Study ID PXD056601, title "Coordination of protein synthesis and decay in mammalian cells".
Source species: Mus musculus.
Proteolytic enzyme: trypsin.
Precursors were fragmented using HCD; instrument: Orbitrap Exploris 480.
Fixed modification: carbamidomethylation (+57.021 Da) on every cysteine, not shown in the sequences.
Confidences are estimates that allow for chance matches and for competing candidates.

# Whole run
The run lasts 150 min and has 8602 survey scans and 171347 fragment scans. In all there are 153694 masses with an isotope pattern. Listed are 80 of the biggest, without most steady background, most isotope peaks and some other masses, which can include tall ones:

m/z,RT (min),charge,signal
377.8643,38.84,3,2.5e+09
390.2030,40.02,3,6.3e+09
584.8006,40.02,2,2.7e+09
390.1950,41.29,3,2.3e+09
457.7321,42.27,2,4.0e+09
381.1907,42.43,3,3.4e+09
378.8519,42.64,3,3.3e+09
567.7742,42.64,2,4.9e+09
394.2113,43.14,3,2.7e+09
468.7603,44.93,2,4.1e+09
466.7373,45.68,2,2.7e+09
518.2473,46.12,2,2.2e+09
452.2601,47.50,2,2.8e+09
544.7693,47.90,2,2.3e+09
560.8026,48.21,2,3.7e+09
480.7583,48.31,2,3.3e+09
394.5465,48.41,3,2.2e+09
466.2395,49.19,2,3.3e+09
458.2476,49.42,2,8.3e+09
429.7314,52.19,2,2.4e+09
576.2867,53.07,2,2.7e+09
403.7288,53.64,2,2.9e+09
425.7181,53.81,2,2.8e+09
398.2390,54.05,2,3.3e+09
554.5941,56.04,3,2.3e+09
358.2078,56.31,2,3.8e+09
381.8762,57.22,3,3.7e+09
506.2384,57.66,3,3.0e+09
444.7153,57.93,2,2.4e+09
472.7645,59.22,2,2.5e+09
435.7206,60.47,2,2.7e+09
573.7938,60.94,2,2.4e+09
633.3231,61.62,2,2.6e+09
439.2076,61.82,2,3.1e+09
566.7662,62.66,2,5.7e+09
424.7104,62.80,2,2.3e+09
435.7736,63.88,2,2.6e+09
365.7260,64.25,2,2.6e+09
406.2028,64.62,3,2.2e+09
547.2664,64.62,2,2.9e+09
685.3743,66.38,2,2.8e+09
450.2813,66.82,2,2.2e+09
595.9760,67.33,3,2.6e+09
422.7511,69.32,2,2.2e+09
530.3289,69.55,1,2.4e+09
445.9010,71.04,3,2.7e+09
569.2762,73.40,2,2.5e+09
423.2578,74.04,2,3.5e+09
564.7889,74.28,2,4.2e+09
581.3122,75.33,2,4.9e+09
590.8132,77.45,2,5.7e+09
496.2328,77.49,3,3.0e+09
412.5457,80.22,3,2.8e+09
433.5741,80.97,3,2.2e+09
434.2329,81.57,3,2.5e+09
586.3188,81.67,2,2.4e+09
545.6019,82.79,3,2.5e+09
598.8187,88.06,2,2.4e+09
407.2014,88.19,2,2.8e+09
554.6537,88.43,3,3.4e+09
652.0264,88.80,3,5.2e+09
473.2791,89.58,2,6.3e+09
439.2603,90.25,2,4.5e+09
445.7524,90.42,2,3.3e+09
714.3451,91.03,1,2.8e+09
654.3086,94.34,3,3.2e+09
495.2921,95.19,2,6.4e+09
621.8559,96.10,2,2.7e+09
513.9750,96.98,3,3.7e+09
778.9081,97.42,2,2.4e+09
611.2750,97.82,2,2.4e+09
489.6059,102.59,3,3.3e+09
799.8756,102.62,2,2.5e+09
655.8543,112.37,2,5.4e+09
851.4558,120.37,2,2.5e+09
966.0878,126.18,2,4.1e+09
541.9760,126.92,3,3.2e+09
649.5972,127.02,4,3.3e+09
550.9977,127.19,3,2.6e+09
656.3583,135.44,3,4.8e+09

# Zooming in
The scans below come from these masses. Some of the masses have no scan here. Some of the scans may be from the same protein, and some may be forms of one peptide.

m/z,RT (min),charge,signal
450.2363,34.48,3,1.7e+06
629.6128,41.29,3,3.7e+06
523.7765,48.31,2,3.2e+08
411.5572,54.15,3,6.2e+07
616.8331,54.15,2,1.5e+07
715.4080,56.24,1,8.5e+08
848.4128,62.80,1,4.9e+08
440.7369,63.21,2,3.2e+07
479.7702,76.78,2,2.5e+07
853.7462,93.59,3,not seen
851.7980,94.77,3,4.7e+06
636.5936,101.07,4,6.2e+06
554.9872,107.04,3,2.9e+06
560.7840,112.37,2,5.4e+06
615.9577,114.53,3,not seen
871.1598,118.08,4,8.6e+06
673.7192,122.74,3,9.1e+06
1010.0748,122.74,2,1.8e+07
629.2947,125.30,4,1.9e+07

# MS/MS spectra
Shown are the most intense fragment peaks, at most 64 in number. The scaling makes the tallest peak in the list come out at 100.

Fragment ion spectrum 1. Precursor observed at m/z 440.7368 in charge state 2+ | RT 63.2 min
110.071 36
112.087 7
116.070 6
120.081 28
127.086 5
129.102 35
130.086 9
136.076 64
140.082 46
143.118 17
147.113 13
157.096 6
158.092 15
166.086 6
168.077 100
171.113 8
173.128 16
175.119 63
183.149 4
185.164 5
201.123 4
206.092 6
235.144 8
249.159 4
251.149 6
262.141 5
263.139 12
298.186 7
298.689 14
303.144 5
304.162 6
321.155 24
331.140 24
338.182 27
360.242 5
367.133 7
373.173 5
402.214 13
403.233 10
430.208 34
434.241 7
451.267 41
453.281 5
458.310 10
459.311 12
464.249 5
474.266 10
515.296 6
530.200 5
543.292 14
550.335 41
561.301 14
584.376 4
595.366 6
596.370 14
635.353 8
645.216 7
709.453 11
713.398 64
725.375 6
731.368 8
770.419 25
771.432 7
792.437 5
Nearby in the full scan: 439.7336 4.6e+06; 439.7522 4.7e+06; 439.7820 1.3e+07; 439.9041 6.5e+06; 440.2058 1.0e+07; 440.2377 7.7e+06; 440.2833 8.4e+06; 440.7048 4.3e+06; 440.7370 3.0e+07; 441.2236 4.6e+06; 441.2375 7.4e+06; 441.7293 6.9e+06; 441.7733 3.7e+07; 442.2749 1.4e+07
Best hit: GICVIYR
Chance of being right: 98%
Interpreted peaks:
110.071 36 none
112.087 7 immonium R-17
116.070 6 none
120.081 28 none
127.086 5 none
129.102 35 none
130.086 9 none
136.076 64 immonium Y
140.082 46 none
143.118 17 a2
147.113 13 none
157.096 6 none
158.092 15 y1-17
166.086 6 none
168.077 100 none
171.113 8 b2
173.128 16 none
175.119 63 y1
183.149 4 none
185.164 5 none
201.123 4 none
206.092 6 none
235.144 8 none
249.159 4 none
251.149 6 none
262.141 5 none
263.139 12 none
298.186 7 none
298.689 14 none
303.144 5 a3
304.162 6 none
321.155 24 y2-17
331.140 24 b3
338.182 27 y2
360.242 5 none
367.133 7 none
373.173 5 none
402.214 13 a4
403.233 10 none
430.208 34 b4
434.241 7 y3-17
451.267 41 y3
453.281 5 none
458.310 10 none
459.311 12 none
464.249 5 none
474.266 10 none
515.296 6 none
530.200 5 none
543.292 14 b5
550.335 41 y4
561.301 14 none
584.376 4 none
595.366 6 none
596.370 14 none
635.353 8 none
645.216 7 none
709.453 11 none
713.398 64 none
725.375 6 none
731.368 8 none
770.419 25 none
771.432 7 none
792.437 5 none

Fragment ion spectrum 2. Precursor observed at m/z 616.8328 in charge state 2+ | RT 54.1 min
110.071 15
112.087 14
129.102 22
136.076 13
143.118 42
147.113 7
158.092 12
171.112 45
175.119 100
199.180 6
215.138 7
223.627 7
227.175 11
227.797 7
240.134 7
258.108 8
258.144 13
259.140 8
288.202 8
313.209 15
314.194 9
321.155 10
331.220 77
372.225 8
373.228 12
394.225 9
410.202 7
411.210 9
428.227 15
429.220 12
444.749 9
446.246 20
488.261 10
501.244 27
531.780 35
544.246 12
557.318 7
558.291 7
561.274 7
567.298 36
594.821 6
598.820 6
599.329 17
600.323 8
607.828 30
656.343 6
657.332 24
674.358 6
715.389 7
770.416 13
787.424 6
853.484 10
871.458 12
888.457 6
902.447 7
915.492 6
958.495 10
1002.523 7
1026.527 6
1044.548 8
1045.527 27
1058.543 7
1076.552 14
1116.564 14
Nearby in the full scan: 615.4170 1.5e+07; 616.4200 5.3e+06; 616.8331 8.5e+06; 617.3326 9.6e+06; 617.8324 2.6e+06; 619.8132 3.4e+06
Best hit: VASSTLLDDRR
Chance of being right: 99%
Interpreted peaks:
110.071 15 none
112.087 14 immonium R-17
129.102 22 none
136.076 13 none
143.118 42 a2
147.113 7 none
158.092 12 y1-17
171.112 45 b2
175.119 100 y1
199.180 6 LL-28 internal
215.138 7 TL internal
223.627 7 none
227.175 11 LL internal
227.797 7 none
240.134 7 b3-18
258.108 8 none
258.144 13 b3
259.140 8 none
288.202 8 none
313.209 15 y2-18
314.194 9 y2-17
321.155 10 none
331.220 77 y2
372.225 8 none
373.228 12 none
394.225 9 y6^2
410.202 7 none
411.210 9 none
428.227 15 none
429.220 12 y3-17
444.749 9 y7^2
446.246 20 y3
488.261 10 y8^2
501.244 27 none
531.780 35 y9^2
544.246 12 y4-17
557.318 7 none
558.291 7 y10-18^2
561.274 7 y4
567.298 36 y10^2
594.821 6 none
598.820 6 none
599.329 17 none
600.323 8 none
607.828 30 parent-18^2
656.343 6 y5-18
657.332 24 y5-17
674.358 6 y5
715.389 7 none
770.416 13 y6-17
787.424 6 b8
853.484 10 none
871.458 12 y7-17
888.457 6 none
902.447 7 b9
915.492 6 none
958.495 10 y8-17
1002.523 7 none
1026.527 6 none
1044.548 8 y9-18
1045.527 27 y9-17
1058.543 7 b10
1076.552 14 none
1116.564 14 y10-17

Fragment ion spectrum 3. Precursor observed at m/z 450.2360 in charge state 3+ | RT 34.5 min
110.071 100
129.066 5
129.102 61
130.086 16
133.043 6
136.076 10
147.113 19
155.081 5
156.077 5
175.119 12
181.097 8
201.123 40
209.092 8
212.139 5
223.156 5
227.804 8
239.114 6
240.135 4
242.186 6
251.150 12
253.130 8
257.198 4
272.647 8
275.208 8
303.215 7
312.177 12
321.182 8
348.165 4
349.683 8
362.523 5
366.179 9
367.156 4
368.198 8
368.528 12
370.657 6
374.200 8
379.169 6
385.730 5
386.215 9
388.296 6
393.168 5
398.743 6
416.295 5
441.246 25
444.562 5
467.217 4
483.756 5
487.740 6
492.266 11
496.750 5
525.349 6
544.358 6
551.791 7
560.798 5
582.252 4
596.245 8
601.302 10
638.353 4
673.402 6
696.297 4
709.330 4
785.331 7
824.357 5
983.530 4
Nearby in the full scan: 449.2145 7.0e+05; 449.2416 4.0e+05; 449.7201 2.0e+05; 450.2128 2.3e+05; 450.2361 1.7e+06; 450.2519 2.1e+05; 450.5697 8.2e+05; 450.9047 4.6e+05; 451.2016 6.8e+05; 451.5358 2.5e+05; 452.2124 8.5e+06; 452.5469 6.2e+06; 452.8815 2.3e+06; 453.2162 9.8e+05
Best hit: DLHTDNQHLKK
Chance of being right: 99%
Interpreted peaks:
110.071 100 immonium H
129.066 5 none
129.102 61 y1-18
130.086 16 y1-17
133.043 6 none
136.076 10 none
147.113 19 y1
155.081 5 none
156.077 5 none
175.119 12 none
181.097 8 none
201.123 40 a2
209.092 8 none
212.139 5 none
223.156 5 LH-28 internal
227.804 8 none
239.114 6 HT internal
240.135 4 none
242.186 6 LK internal
251.150 12 LH internal
253.130 8 none
257.198 4 y2-18
272.647 8 none
275.208 8 y2
303.215 7 none
312.177 12 none
321.182 8 none
348.165 4 b3-18
349.683 8 none
362.523 5 none
366.179 9 b3
367.156 4 none
368.198 8 none
368.528 12 none
370.657 6 none
374.200 8 y9^3
379.169 6 none
385.730 5 none
386.215 9 none
388.296 6 y3
393.168 5 none
398.743 6 none
416.295 5 none
441.246 25 none
444.562 5 parent-17^3
467.217 4 b4
483.756 5 y8-17^2
487.740 6 none
492.266 11 y8^2
496.750 5 none
525.349 6 y4
544.358 6 none
551.791 7 y9-18^2
560.798 5 y9^2
582.252 4 b5
596.245 8 none
601.302 10 none
638.353 4 none
673.402 6 none
696.297 4 b6
709.330 4 none
785.331 7 none
824.357 5 b7
983.530 4 y8

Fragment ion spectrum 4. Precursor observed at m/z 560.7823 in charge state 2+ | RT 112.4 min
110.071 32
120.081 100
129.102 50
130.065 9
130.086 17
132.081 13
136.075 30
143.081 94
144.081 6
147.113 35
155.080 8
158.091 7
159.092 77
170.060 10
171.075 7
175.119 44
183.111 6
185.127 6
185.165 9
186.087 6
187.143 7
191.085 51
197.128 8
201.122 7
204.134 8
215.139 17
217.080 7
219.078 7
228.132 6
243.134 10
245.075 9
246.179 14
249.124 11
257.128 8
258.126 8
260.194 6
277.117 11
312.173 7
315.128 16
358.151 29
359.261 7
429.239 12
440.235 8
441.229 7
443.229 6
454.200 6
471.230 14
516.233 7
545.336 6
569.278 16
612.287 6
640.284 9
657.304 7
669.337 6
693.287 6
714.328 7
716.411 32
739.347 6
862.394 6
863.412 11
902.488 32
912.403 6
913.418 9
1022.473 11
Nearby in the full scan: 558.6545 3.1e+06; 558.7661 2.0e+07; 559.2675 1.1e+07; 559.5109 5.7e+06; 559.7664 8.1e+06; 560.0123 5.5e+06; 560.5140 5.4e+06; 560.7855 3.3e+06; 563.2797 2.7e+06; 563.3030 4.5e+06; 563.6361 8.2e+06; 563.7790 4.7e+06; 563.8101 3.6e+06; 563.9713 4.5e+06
Best hit: SMWGNWLVK
Chance of being right: 99%
Interpreted peaks:
110.071 32 none
120.081 100 none
129.102 50 y1-18
130.065 9 none
130.086 17 y1-17
132.081 13 none
136.075 30 none
143.081 94 none
144.081 6 none
147.113 35 y1
155.080 8 none
158.091 7 none
159.092 77 immonium W
170.060 10 none
171.075 7 none
175.119 44 none
183.111 6 none
185.127 6 none
185.165 9 none
186.087 6 none
187.143 7 none
191.085 51 a2
197.128 8 none
201.122 7 none
204.134 8 none
215.139 17 none
217.080 7 none
219.078 7 b2
228.132 6 none
243.134 10 none
245.075 9 none
246.179 14 y2
249.124 11 none
257.128 8 none
258.126 8 none
260.194 6 none
277.117 11 none
312.173 7 none
315.128 16 none
358.151 29 WGN internal
359.261 7 y3
429.239 12 none
440.235 8 none
441.229 7 none
443.229 6 y7-17^2
454.200 6 none
471.230 14 GNWL internal
516.233 7 none
545.336 6 y4
569.278 16 none
612.287 6 none
640.284 9 none
657.304 7 none
669.337 6 none
693.287 6 none
714.328 7 none
716.411 32 y6
739.347 6 none
862.394 6 none
863.412 11 none
902.488 32 y7
912.403 6 none
913.418 9 none
1022.473 11 none

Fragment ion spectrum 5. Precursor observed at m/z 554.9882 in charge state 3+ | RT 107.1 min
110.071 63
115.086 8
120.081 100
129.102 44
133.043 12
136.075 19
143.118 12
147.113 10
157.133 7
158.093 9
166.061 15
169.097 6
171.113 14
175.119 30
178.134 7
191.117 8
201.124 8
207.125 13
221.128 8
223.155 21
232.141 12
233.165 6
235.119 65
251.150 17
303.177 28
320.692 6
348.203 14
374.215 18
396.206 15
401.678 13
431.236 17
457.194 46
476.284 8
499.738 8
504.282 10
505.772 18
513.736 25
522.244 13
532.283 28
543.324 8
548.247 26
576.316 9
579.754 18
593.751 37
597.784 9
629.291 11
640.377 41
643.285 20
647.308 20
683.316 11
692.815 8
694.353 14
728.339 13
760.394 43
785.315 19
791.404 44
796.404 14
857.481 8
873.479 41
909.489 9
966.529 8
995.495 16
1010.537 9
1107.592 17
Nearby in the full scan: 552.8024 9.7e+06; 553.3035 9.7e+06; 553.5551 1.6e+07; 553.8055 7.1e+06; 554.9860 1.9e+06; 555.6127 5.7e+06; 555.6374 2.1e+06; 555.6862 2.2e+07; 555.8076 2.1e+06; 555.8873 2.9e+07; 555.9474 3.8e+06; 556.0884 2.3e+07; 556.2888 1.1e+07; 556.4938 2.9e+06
Best hit: not identified
Several fragments fit a peptide of similar m/z: KTCEEHQLCVVAVLPHILDTGAAGR, charge 5, m/z 555.69; its peaks: y1 175.119; y2 232.141; y3 303.177; y4 374.215; y5 431.236; y6 532.283; y7 647.308; y8 760.394; y9 873.479; y10 1010.537; y11 1107.592

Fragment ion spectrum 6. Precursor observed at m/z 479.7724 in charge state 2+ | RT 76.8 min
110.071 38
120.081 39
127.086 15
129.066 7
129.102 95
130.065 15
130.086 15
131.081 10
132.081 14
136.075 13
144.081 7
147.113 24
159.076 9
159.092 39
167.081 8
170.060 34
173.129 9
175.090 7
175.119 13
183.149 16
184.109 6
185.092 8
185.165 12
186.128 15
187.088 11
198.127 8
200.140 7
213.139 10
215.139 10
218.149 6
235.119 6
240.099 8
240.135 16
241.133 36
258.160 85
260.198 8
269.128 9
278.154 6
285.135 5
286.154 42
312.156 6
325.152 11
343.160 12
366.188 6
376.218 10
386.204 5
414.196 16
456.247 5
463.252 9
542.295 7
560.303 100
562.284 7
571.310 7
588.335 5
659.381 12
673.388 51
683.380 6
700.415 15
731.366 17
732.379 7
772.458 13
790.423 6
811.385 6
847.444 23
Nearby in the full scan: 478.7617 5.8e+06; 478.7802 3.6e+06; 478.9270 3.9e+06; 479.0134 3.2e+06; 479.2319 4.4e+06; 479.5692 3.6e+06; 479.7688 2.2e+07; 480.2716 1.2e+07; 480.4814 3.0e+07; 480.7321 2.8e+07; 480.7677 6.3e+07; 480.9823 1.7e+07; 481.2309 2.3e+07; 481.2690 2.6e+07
Best hit: WVIPSSAAK
Chance of being right: 99%
Interpreted peaks:
110.071 38 none
120.081 39 none
127.086 15 none
129.066 7 none
129.102 95 y1-18
130.065 15 none
130.086 15 y1-17
131.081 10 none
132.081 14 none
136.075 13 none
144.081 7 none
147.113 24 y1
159.076 9 none
159.092 39 immonium W
167.081 8 none
170.060 34 none
173.129 9 none
175.090 7 none
175.119 13 none
183.149 16 none
184.109 6 none
185.092 8 none
185.165 12 none
186.128 15 none
187.088 11 none
198.127 8 none
200.140 7 y2-18
213.139 10 none
215.139 10 none
218.149 6 y2
235.119 6 none
240.099 8 none
240.135 16 none
241.133 36 none
258.160 85 a2
260.198 8 none
269.128 9 none
278.154 6 none
285.135 5 none
286.154 42 b2
312.156 6 none
325.152 11 none
343.160 12 PSSA internal
366.188 6 none
376.218 10 y4
386.204 5 none
414.196 16 PSSAA internal
456.247 5 none
463.252 9 y5
542.295 7 y6-18
560.303 100 y6
562.284 7 none
571.310 7 none
588.335 5 none
659.381 12 none
673.388 51 y7
683.380 6 none
700.415 15 none
731.366 17 none
732.379 7 none
772.458 13 y8
790.423 6 none
811.385 6 none
847.444 23 none

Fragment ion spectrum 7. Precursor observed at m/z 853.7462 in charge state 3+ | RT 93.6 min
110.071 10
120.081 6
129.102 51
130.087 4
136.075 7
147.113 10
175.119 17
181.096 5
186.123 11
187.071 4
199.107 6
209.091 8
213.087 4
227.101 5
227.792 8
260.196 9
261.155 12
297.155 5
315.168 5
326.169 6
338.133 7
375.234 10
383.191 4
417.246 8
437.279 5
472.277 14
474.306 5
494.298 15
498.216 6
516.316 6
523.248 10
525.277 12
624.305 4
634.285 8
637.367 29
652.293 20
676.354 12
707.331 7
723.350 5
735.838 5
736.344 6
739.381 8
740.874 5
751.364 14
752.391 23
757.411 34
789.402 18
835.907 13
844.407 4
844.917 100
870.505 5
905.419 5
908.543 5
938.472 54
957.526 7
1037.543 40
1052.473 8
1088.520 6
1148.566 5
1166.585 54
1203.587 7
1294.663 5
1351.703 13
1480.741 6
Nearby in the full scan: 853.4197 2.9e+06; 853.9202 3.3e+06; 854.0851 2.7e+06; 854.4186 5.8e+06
Best hit: ASDDDEKKGAAGPLDMSLPSTPDIK with an M+1 precursor
Chance of being right: 90%
Interpreted peaks:
110.071 10 none
120.081 6 none
129.102 51 y1-18
130.087 4 y1-17
136.075 7 none
147.113 10 y1
175.119 17 none
181.096 5 none
186.123 11 none
187.071 4 none
199.107 6 none
209.091 8 none
213.087 4 none
227.101 5 none
227.792 8 none
260.196 9 y2
261.155 12 none
297.155 5 none
315.168 5 none
326.169 6 none
338.133 7 none
375.234 10 none
383.191 4 none
417.246 8 none
437.279 5 none
472.277 14 y4
474.306 5 none
494.298 15 none
498.216 6 none
516.316 6 none
523.248 10 none
525.277 12 none
624.305 4 none
634.285 8 none
637.367 29 none
652.293 20 none
676.354 12 none
707.331 7 none
723.350 5 none
735.838 5 b15^2
736.344 6 b15^2 M+1
739.381 8 none
740.874 5 none
751.364 14 none
752.391 23 none
757.411 34 y7
789.402 18 none
835.907 13 none
844.407 4 none
844.917 100 none
870.505 5 none
905.419 5 none
908.543 5 none
938.472 54 none
957.526 7 y9
1037.543 40 none
1052.473 8 none
1088.520 6 none
1148.566 5 none
1166.585 54 none
1203.587 7 y11
1294.663 5 none
1351.703 13 none
1480.741 6 none

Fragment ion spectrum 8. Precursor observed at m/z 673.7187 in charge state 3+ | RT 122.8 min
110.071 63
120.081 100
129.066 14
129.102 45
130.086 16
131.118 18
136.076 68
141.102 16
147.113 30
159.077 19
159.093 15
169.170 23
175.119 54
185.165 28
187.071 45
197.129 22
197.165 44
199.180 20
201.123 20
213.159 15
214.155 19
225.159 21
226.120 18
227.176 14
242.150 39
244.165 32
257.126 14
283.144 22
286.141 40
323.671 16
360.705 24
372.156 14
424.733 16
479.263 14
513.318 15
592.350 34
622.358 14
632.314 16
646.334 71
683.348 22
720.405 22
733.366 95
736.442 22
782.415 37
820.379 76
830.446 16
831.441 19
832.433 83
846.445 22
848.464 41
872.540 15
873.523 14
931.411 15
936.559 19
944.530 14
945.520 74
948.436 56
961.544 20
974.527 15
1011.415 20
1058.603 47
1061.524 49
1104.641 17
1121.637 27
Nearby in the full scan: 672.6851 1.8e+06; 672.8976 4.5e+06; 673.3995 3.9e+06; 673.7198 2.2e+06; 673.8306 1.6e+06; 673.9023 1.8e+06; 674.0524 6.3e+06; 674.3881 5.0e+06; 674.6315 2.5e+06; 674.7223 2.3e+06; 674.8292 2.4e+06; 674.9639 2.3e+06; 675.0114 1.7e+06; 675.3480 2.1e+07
Best hit: QLGPPVQQIILVSPMGVSR
Chance of being right: 99%
Interpreted peaks:
110.071 63 none
120.081 100 none
129.066 14 none
129.102 45 none
130.086 16 none
131.118 18 none
136.076 68 none
141.102 16 none
147.113 30 none
159.077 19 none
159.093 15 none
169.170 23 none
175.119 54 y1
185.165 28 none
187.071 45 none
197.129 22 none
197.165 44 none
199.180 20 none
201.123 20 none
213.159 15 none
214.155 19 a2
225.159 21 none
226.120 18 none
227.176 14 none
242.150 39 b2
244.165 32 none
257.126 14 none
283.144 22 none
286.141 40 none
323.671 16 y6^2
360.705 24 none
372.156 14 none
424.733 16 none
479.263 14 none
513.318 15 none
592.350 34 b6
622.358 14 none
632.314 16 none
646.334 71 y6
683.348 22 none
720.405 22 b7
733.366 95 y7
736.442 22 none
782.415 37 none
820.379 76 none
830.446 16 b8-18
831.441 19 b8-17
832.433 83 y8
846.445 22 none
848.464 41 b8
872.540 15 none
873.523 14 none
931.411 15 none
936.559 19 none
944.530 14 b9-17
945.520 74 y9
948.436 56 none
961.544 20 b9
974.527 15 none
1011.415 20 none
1058.603 47 y10
1061.524 49 none
1104.641 17 none
1121.637 27 none

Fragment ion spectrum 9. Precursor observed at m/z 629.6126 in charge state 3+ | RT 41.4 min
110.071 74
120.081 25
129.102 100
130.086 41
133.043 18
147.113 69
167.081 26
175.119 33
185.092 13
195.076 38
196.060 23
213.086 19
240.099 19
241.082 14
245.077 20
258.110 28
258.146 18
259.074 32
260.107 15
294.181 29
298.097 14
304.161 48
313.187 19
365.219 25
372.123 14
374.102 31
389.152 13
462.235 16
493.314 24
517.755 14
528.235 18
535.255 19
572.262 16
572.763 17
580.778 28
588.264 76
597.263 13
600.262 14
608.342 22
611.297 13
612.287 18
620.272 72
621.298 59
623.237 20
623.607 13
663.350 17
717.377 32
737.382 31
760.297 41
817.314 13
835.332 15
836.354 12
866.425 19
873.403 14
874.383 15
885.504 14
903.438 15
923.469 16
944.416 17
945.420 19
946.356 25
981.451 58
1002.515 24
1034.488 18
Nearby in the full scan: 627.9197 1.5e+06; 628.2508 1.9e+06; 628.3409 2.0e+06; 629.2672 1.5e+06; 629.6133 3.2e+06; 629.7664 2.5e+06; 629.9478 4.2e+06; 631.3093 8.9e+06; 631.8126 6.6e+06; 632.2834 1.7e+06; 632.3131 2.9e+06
Best hit: ESCSQKDEPYKMQEK
Chance of being right: 90%
Interpreted peaks:
110.071 74 none
120.081 25 none
129.102 100 y1-18
130.086 41 y1-17
133.043 18 immonium C(cam)
147.113 69 y1
167.081 26 none
175.119 33 none
185.092 13 none
195.076 38 none
196.060 23 none
213.086 19 none
240.099 19 none
241.082 14 none
245.077 20 none
258.110 28 none
258.146 18 y2-18
259.074 32 none
260.107 15 none
294.181 29 none
298.097 14 none
304.161 48 none
313.187 19 none
365.219 25 none
372.123 14 none
374.102 31 none
389.152 13 none
462.235 16 y7^2
493.314 24 none
517.755 14 y8-18^2
528.235 18 none
535.255 19 y4
572.262 16 none
572.763 17 none
580.778 28 none
588.264 76 none
597.263 13 none
600.262 14 none
608.342 22 none
611.297 13 none
612.287 18 none
620.272 72 none
621.298 59 none
623.237 20 none
623.607 13 parent-18^3
663.350 17 y5
717.377 32 none
737.382 31 none
760.297 41 none
817.314 13 b7-18
835.332 15 b7
836.354 12 none
866.425 19 none
873.403 14 none
874.383 15 none
885.504 14 none
903.438 15 none
923.469 16 y7
944.416 17 none
945.420 19 none
946.356 25 b8-18
981.451 58 none
1002.515 24 none
1034.488 18 y8-18

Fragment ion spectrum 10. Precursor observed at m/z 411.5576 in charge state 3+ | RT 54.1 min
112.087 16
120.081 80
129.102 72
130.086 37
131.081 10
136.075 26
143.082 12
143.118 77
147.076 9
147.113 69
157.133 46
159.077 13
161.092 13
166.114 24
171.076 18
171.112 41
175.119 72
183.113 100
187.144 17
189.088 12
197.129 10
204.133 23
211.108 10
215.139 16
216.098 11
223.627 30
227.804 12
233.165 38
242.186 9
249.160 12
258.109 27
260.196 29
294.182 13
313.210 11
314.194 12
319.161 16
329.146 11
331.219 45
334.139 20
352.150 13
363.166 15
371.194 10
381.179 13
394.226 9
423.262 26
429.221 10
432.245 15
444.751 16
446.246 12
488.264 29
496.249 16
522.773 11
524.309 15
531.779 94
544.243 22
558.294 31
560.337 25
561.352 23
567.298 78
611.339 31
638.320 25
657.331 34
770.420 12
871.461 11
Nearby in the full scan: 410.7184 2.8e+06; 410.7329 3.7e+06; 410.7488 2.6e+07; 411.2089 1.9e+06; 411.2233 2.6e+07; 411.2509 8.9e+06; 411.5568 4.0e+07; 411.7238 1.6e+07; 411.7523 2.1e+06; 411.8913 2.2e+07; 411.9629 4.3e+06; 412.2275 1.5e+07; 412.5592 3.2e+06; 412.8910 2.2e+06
Same neutral mass as scan 2, at another charge and at about the same time. Shared peaks include that scan's y1, y2, y3, y6^2, y7^2, y8^2, y9^2 and y10^2.
Best hit: VASSTLLDDRR
Chance of being right: 99%
Interpreted peaks:
112.087 16 immonium R-17
120.081 80 none
129.102 72 none
130.086 37 none
131.081 10 none
136.075 26 none
143.082 12 none
143.118 77 a2
147.076 9 none
147.113 69 none
157.133 46 none
159.077 13 none
161.092 13 none
166.114 24 y2^2
171.076 18 none
171.112 41 b2
175.119 72 y1
183.113 100 none
187.144 17 none
189.088 12 none
197.129 10 none
204.133 23 none
211.108 10 none
215.139 16 none
216.098 11 none
223.627 30 y3^2
227.804 12 none
233.165 38 none
242.186 9 none
249.160 12 none
258.109 27 none
260.196 29 none
294.182 13 none
313.210 11 y2-18
314.194 12 y2-17
319.161 16 none
329.146 11 none
331.219 45 y2
334.139 20 none
352.150 13 none
363.166 15 none
371.194 10 none
381.179 13 none
394.226 9 y6^2
423.262 26 none
429.221 10 y3-17
432.245 15 none
444.751 16 y7^2
446.246 12 y3
488.264 29 y8^2
496.249 16 none
522.773 11 y9-18^2
524.309 15 none
531.779 94 y9^2
544.243 22 y4-17
558.294 31 y10-18^2
560.337 25 none
561.352 23 none
567.298 78 y10^2
611.339 31 none
638.320 25 none
657.331 34 y5-17
770.420 12 y6-17
871.461 11 y7-17

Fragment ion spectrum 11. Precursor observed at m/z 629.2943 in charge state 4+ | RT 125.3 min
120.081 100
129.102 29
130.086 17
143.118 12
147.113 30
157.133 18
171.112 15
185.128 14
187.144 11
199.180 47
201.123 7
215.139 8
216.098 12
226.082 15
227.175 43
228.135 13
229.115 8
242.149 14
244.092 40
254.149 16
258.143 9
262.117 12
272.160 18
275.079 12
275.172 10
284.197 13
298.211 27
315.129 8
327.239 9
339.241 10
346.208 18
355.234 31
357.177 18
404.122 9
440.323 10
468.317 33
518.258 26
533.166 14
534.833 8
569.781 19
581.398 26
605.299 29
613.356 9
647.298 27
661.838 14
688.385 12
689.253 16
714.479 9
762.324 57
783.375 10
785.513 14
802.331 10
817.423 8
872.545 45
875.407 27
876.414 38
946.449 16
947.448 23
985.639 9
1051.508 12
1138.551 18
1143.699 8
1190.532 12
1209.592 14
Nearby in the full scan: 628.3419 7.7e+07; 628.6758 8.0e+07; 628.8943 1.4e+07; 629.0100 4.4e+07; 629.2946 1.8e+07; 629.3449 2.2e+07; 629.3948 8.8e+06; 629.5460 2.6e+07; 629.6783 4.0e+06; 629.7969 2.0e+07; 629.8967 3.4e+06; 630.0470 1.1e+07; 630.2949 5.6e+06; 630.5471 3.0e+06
Best hit: NCEEVGLFNELASSFEHEFKK
Chance of being right: 99%
Interpreted peaks:
120.081 100 immonium F
129.102 29 y1-18
130.086 17 y1-17
143.118 12 none
147.113 30 y1
157.133 18 none
171.112 15 none
185.128 14 none
187.144 11 none
199.180 47 none
201.123 7 none
215.139 8 none
216.098 12 none
226.082 15 none
227.175 43 none
228.135 13 none
229.115 8 none
242.149 14 none
244.092 40 none
254.149 16 LAS-18 internal
258.143 9 none
262.117 12 none
272.160 18 LAS internal
275.079 12 b2
275.172 10 none
284.197 13 none
298.211 27 none
315.129 8 none
327.239 9 none
339.241 10 none
346.208 18 none
355.234 31 none
357.177 18 NEL internal
404.122 9 b3
440.323 10 none
468.317 33 none
518.258 26 none
533.166 14 b4
534.833 8 none
569.781 19 y9^2
581.398 26 none
605.299 29 y10^2
613.356 9 none
647.298 27 none
661.838 14 y11^2
688.385 12 y5
689.253 16 b6
714.479 9 none
762.324 57 none
783.375 10 y13^2
785.513 14 none
802.331 10 b7
817.423 8 y6
872.545 45 none
875.407 27 none
876.414 38 none
946.449 16 none
947.448 23 y7-17
985.639 9 none
1051.508 12 y8
1138.551 18 y9
1143.699 8 none
1190.532 12 none
1209.592 14 y10
Likely interfering peptide: ILAIGLINEALDEGDAQK, charge 3, m/z 628.34; its peaks: b2 227.175; y2 275.172; b3 298.211; y3 346.208; b5 468.317; y5 518.258; b6 581.398; y6 647.298; y7 762.324; y8 875.407; y9 946.449

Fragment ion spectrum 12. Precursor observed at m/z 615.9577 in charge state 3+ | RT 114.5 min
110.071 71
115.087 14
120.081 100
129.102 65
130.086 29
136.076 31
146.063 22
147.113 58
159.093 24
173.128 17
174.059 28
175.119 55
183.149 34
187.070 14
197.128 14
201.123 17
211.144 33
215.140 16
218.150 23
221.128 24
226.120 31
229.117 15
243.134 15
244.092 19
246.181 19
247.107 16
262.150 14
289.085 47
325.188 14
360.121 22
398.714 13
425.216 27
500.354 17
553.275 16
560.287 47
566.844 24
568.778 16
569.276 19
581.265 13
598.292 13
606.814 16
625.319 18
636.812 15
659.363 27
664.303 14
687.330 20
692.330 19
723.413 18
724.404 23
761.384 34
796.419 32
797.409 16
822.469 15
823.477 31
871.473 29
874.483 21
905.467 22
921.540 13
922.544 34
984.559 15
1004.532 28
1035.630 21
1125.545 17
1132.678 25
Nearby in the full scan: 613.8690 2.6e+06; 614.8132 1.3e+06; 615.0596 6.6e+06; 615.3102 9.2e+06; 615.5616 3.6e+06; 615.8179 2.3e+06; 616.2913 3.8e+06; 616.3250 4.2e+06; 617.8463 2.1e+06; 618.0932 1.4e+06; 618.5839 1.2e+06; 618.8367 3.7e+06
Best hit: [Acetyl]-MDALTFDDVHVHFTR
Chance of being right: 99%
Interpreted peaks:
110.071 71 immonium H
115.087 14 none
120.081 100 immonium F
129.102 65 none
130.086 29 none
136.076 31 none
146.063 22 a1
147.113 58 none
159.093 24 none
173.128 17 none
174.059 28 b1
175.119 55 y1
183.149 34 none
187.070 14 none
197.128 14 none
201.123 17 none
211.144 33 none
215.140 16 none
218.150 23 none
221.128 24 none
226.120 31 none
229.117 15 none
243.134 15 none
244.092 19 none
246.181 19 none
247.107 16 none
262.150 14 none
289.085 47 b2
325.188 14 none
360.121 22 b3
398.714 13 y6^2
425.216 27 none
500.354 17 none
553.275 16 none
560.287 47 y4
566.844 24 none
568.778 16 none
569.276 19 none
581.265 13 none
598.292 13 none
606.814 16 none
625.319 18 none
636.812 15 y10^2
659.363 27 y5
664.303 14 none
687.330 20 y11^2
692.330 19 none
723.413 18 none
724.404 23 none
761.384 34 none
796.419 32 y6
797.409 16 none
822.469 15 none
823.477 31 none
871.473 29 none
874.483 21 none
905.467 22 none
921.540 13 none
922.544 34 none
984.559 15 none
1004.532 28 none
1035.630 21 none
1125.545 17 y9
1132.678 25 none

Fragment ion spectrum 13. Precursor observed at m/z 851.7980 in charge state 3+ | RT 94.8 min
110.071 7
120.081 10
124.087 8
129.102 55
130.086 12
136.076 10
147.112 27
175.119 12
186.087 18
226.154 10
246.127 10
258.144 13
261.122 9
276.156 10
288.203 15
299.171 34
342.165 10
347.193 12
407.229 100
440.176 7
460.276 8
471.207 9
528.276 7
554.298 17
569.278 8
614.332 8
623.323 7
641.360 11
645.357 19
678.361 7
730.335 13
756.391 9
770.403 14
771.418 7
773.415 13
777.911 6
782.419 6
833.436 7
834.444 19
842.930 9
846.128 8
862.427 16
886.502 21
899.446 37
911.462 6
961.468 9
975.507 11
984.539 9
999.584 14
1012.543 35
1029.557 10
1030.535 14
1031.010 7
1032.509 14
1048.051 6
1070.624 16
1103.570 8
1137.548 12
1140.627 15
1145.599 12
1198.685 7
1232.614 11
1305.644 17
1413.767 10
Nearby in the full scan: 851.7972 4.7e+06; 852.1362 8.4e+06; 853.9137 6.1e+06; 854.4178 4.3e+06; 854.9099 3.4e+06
Best hit: LREEIEELKSQQALLQGQLAEK
Chance of being right: 99%
Interpreted peaks:
110.071 7 none
120.081 10 none
124.087 8 none
129.102 55 y1-18
130.086 12 y1-17
136.076 10 none
147.112 27 y1
175.119 12 none
186.087 18 none
226.154 10 none
246.127 10 none
258.144 13 y2-18
261.122 9 none
276.156 10 y2
288.203 15 none
299.171 34 LQG internal
342.165 10 none
347.193 12 y3
407.229 100 none
440.176 7 none
460.276 8 y4
471.207 9 none
528.276 7 b4
554.298 17 none
569.278 8 none
614.332 8 b10^2
623.323 7 none
641.360 11 b5
645.357 19 y6
678.361 7 b11^2
730.335 13 none
756.391 9 y7-17
770.403 14 b6
771.418 7 none
773.415 13 y7
777.911 6 b13^2
782.419 6 none
833.436 7 none
834.444 19 b14^2
842.930 9 none
846.128 8 parent-17^3
862.427 16 none
886.502 21 y8
899.446 37 b7
911.462 6 none
961.468 9 none
975.507 11 none
984.539 9 a8
999.584 14 y9
1012.543 35 b8
1029.557 10 none
1030.535 14 none
1031.010 7 none
1032.509 14 none
1048.051 6 none
1070.624 16 y10
1103.570 8 none
1137.548 12 none
1140.627 15 b9
1145.599 12 none
1198.685 7 y11
1232.614 11 none
1305.644 17 none
1413.767 10 y13

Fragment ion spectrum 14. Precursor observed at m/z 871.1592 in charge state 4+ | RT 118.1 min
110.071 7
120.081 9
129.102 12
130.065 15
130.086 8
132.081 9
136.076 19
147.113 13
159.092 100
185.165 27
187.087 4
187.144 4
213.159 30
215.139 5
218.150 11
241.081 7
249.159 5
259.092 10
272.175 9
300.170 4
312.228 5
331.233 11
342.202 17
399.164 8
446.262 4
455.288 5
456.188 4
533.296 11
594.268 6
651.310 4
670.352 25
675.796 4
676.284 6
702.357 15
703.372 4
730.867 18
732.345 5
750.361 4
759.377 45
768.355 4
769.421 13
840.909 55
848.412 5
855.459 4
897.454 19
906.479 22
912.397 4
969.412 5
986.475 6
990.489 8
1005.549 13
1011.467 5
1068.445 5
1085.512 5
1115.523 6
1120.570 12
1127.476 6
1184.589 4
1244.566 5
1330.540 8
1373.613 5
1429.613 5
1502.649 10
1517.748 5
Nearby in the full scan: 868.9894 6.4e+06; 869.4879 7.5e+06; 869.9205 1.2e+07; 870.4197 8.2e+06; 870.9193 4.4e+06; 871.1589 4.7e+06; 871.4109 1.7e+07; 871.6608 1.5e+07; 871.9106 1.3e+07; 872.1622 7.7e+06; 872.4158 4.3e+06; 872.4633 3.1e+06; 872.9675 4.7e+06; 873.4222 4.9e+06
Best hit: LVELSGGTGGDEEEEWLYGGPWDVHVHSDLAK
Chance of being right: 99%
Interpreted peaks:
110.071 7 immonium H
120.081 9 none
129.102 12 y1-18
130.065 15 none
130.086 8 y1-17
132.081 9 none
136.076 19 immonium Y
147.113 13 y1
159.092 100 immonium W
185.165 27 a2
187.087 4 none
187.144 4 none
213.159 30 b2
215.139 5 none
218.150 11 y2
241.081 7 EE-18 internal
249.159 5 none
259.092 10 EE internal
272.175 9 WL-28 internal
300.170 4 WL internal
312.228 5 none
331.233 11 y3
342.202 17 b3
399.164 8 PWD internal
446.262 4 y4
455.288 5 b4
456.188 4 GPWD internal
533.296 11 y5
594.268 6 none
651.310 4 none
670.352 25 y6
675.796 4 none
676.284 6 none
702.357 15 y12^2
703.372 4 none
730.867 18 y13^2
732.345 5 none
750.361 4 none
759.377 45 y14^2
768.355 4 none
769.421 13 y7
840.909 55 y15^2
848.412 5 none
855.459 4 none
897.454 19 y16^2
906.479 22 y8
912.397 4 none
969.412 5 none
986.475 6 b11
990.489 8 y17^2
1005.549 13 y9
1011.467 5 none
1068.445 5 none
1085.512 5 none
1115.523 6 b12
1120.570 12 y10
1127.476 6 none
1184.589 4 none
1244.566 5 b13
1330.540 8 none
1373.613 5 b14
1429.613 5 none
1502.649 10 b15
1517.748 5 y14

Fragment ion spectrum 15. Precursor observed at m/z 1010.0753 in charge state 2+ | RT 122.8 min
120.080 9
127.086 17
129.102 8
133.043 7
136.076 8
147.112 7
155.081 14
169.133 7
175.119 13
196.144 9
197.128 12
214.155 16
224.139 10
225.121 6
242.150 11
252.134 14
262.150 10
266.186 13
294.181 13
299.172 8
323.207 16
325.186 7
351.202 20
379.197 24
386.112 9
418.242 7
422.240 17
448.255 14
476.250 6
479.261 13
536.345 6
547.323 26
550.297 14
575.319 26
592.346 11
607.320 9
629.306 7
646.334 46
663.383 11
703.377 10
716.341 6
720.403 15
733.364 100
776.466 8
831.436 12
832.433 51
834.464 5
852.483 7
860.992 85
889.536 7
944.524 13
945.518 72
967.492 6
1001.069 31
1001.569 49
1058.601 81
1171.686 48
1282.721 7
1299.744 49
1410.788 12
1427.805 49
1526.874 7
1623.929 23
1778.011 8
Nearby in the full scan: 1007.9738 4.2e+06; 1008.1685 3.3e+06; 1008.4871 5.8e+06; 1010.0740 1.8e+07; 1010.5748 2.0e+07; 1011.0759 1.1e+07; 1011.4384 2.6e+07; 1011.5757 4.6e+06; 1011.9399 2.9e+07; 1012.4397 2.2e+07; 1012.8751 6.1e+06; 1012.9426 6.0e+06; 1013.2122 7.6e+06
The same neutral mass as scan 8, in a different charge state and at about the same time. Shared peaks include that scan's b6, b7, y1, y6, y7, y8, y9 and y10.
Best hit: QLGPPVQQIILVSPMGVSR
Chance of being right: 99%
Interpreted peaks:
120.080 9 none
127.086 17 GP-28 internal
129.102 8 none
133.043 7 none
136.076 8 none
147.112 7 none
155.081 14 GP internal
169.133 7 PV-28 internal
175.119 13 y1
196.144 9 none
197.128 12 PV internal
214.155 16 a2
224.139 10 b2-18
225.121 6 b2-17
242.150 11 b2
252.134 14 GPP internal
262.150 10 y2
266.186 13 none
294.181 13 PPV internal
299.172 8 b3
323.207 16 none
325.186 7 PVQ internal
351.202 20 GPPV internal
379.197 24 b4-17
386.112 9 none
418.242 7 y4
422.240 17 PPVQ internal
448.255 14 none
476.250 6 b5-17
479.261 13 none
536.345 6 none
547.323 26 none
550.297 14 PPVQQ internal
575.319 26 b6-17
592.346 11 b6
607.320 9 none
629.306 7 y6-17
646.334 46 y6
663.383 11 PPVQQI internal
703.377 10 b7-17
716.341 6 y7-17
720.403 15 b7
733.364 100 y7
776.466 8 none
831.436 12 b8-17
832.433 51 y8
834.464 5 none
852.483 7 y16-17^2
860.992 85 y16^2
889.536 7 none
944.524 13 b9-17
945.518 72 y9
967.492 6 none
1001.069 31 parent-18^2
1001.569 49 parent-17^2
1058.601 81 y10
1171.686 48 y11
1282.721 7 y12-17
1299.744 49 y12
1410.788 12 y13-17
1427.805 49 y13
1526.874 7 y14
1623.929 23 y15
1778.011 8 y17

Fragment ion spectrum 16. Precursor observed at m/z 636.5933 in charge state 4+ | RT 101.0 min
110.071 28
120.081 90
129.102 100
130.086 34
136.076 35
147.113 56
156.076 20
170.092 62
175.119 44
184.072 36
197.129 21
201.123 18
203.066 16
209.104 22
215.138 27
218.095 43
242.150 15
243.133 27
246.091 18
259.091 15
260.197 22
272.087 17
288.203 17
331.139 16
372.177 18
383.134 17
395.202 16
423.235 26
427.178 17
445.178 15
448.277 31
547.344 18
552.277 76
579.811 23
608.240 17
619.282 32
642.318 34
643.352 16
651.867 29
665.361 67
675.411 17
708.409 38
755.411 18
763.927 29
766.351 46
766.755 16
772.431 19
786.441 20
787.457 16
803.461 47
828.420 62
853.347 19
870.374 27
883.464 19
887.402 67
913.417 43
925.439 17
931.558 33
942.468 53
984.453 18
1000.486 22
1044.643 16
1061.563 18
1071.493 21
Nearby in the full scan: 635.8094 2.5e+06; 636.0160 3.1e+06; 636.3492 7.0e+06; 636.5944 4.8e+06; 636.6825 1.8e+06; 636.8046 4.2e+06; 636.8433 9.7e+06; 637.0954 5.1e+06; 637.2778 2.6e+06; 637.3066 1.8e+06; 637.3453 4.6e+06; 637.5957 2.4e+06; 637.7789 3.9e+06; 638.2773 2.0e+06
Best hit: NMIREQDLQLEELKQQVSTLK
Chance of being right: 99%
Interpreted peaks:
110.071 28 none
120.081 90 none
129.102 100 y1-18
130.086 34 y1-17
136.076 35 none
147.113 56 y1
156.076 20 none
170.092 62 none
175.119 44 none
184.072 36 none
197.129 21 none
201.123 18 none
203.066 16 none
209.104 22 none
215.138 27 none
218.095 43 a2
242.150 15 none
243.133 27 none
246.091 18 b2
259.091 15 none
260.197 22 y2
272.087 17 none
288.203 17 none
331.139 16 none
372.177 18 LEE internal
383.134 17 none
395.202 16 none
423.235 26 none
427.178 17 none
445.178 15 none
448.277 31 y4
547.344 18 y5
552.277 76 none
579.811 23 none
608.240 17 none
619.282 32 none
642.318 34 none
643.352 16 y11-17^2
651.867 29 y11^2
665.361 67 none
675.411 17 y6
708.409 38 y12^2
755.411 18 none
763.927 29 y13-17^2
766.351 46 none
766.755 16 y19^3
772.431 19 y13^2
786.441 20 y7-17
787.457 16 none
803.461 47 y7
828.420 62 none
853.347 19 none
870.374 27 b7-17
883.464 19 none
887.402 67 b7
913.417 43 none
925.439 17 none
931.558 33 y8
942.468 53 none
984.453 18 none
1000.486 22 b8
1044.643 16 y9
1061.563 18 none
1071.493 21 none
Likely interfering peptide: SDSAFFWEER, charge 2, m/z 637.28; its peaks: y1 175.119; b2 203.066; y4 619.282; y5 766.351; y6 913.417; y7 984.453; y8 1071.493

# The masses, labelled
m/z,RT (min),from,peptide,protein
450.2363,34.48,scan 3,DLHTDNQHLKK,Cdk5rap2
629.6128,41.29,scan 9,ESCSQKDEPYKMQEK,Slc5a3
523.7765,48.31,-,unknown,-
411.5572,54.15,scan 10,VASSTLLDDRR,Uso1
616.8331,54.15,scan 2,VASSTLLDDRR,Uso1
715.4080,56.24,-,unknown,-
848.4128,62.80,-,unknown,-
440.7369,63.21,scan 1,GICVIYR,Cdk5rap2
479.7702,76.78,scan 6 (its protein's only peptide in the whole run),WVIPSSAAK,Eps15 (rests on one peptide)
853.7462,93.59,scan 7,ASDDDEKKGAAGPLDMSLPSTPDIK with an M+1 precursor,Atf7
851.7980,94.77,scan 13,LREEIEELKSQQALLQGQLAEK,Uso1
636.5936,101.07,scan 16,NMIREQDLQLEELKQQVSTLK,Uso1
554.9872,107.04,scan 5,unknown,-
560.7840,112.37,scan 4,SMWGNWLVK,Cdk5rap2
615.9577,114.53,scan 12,[Acetyl]-MDALTFDDVHVHFTR,Zfp977
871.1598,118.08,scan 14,LVELSGGTGGDEEEEWLYGGPWDVHVHSDLAK,Fip1l1
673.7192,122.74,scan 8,QLGPPVQQIILVSPMGVSR,Uso1
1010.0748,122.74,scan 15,QLGPPVQQIILVSPMGVSR,Uso1
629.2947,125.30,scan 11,NCEEVGLFNELASSFEHEFKK,Atf7

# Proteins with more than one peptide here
- Scans 1, 3 and 4: 3 peptides of CDK5 regulatory subunit-associated protein 2 (Cdk5rap2, Q8K389). These scans cover residues 661-671, 852-860 and 1270-1276 of its 1822 residues.
- Scans 2, 8, 10, 13, 15 and 16: 4 peptides of General vesicular transport factor p115 (Uso1, Q9Z1Z0). These scans cover residues 30-40, 152-170, 657-677 and 735-756 of its 959 residues.
- Scans 7 and 11: 2 peptides of Cyclic AMP-dependent transcription factor ATF-7 (Atf7, Q8R0S1). These scans cover residues 60-105 of its 413 residues.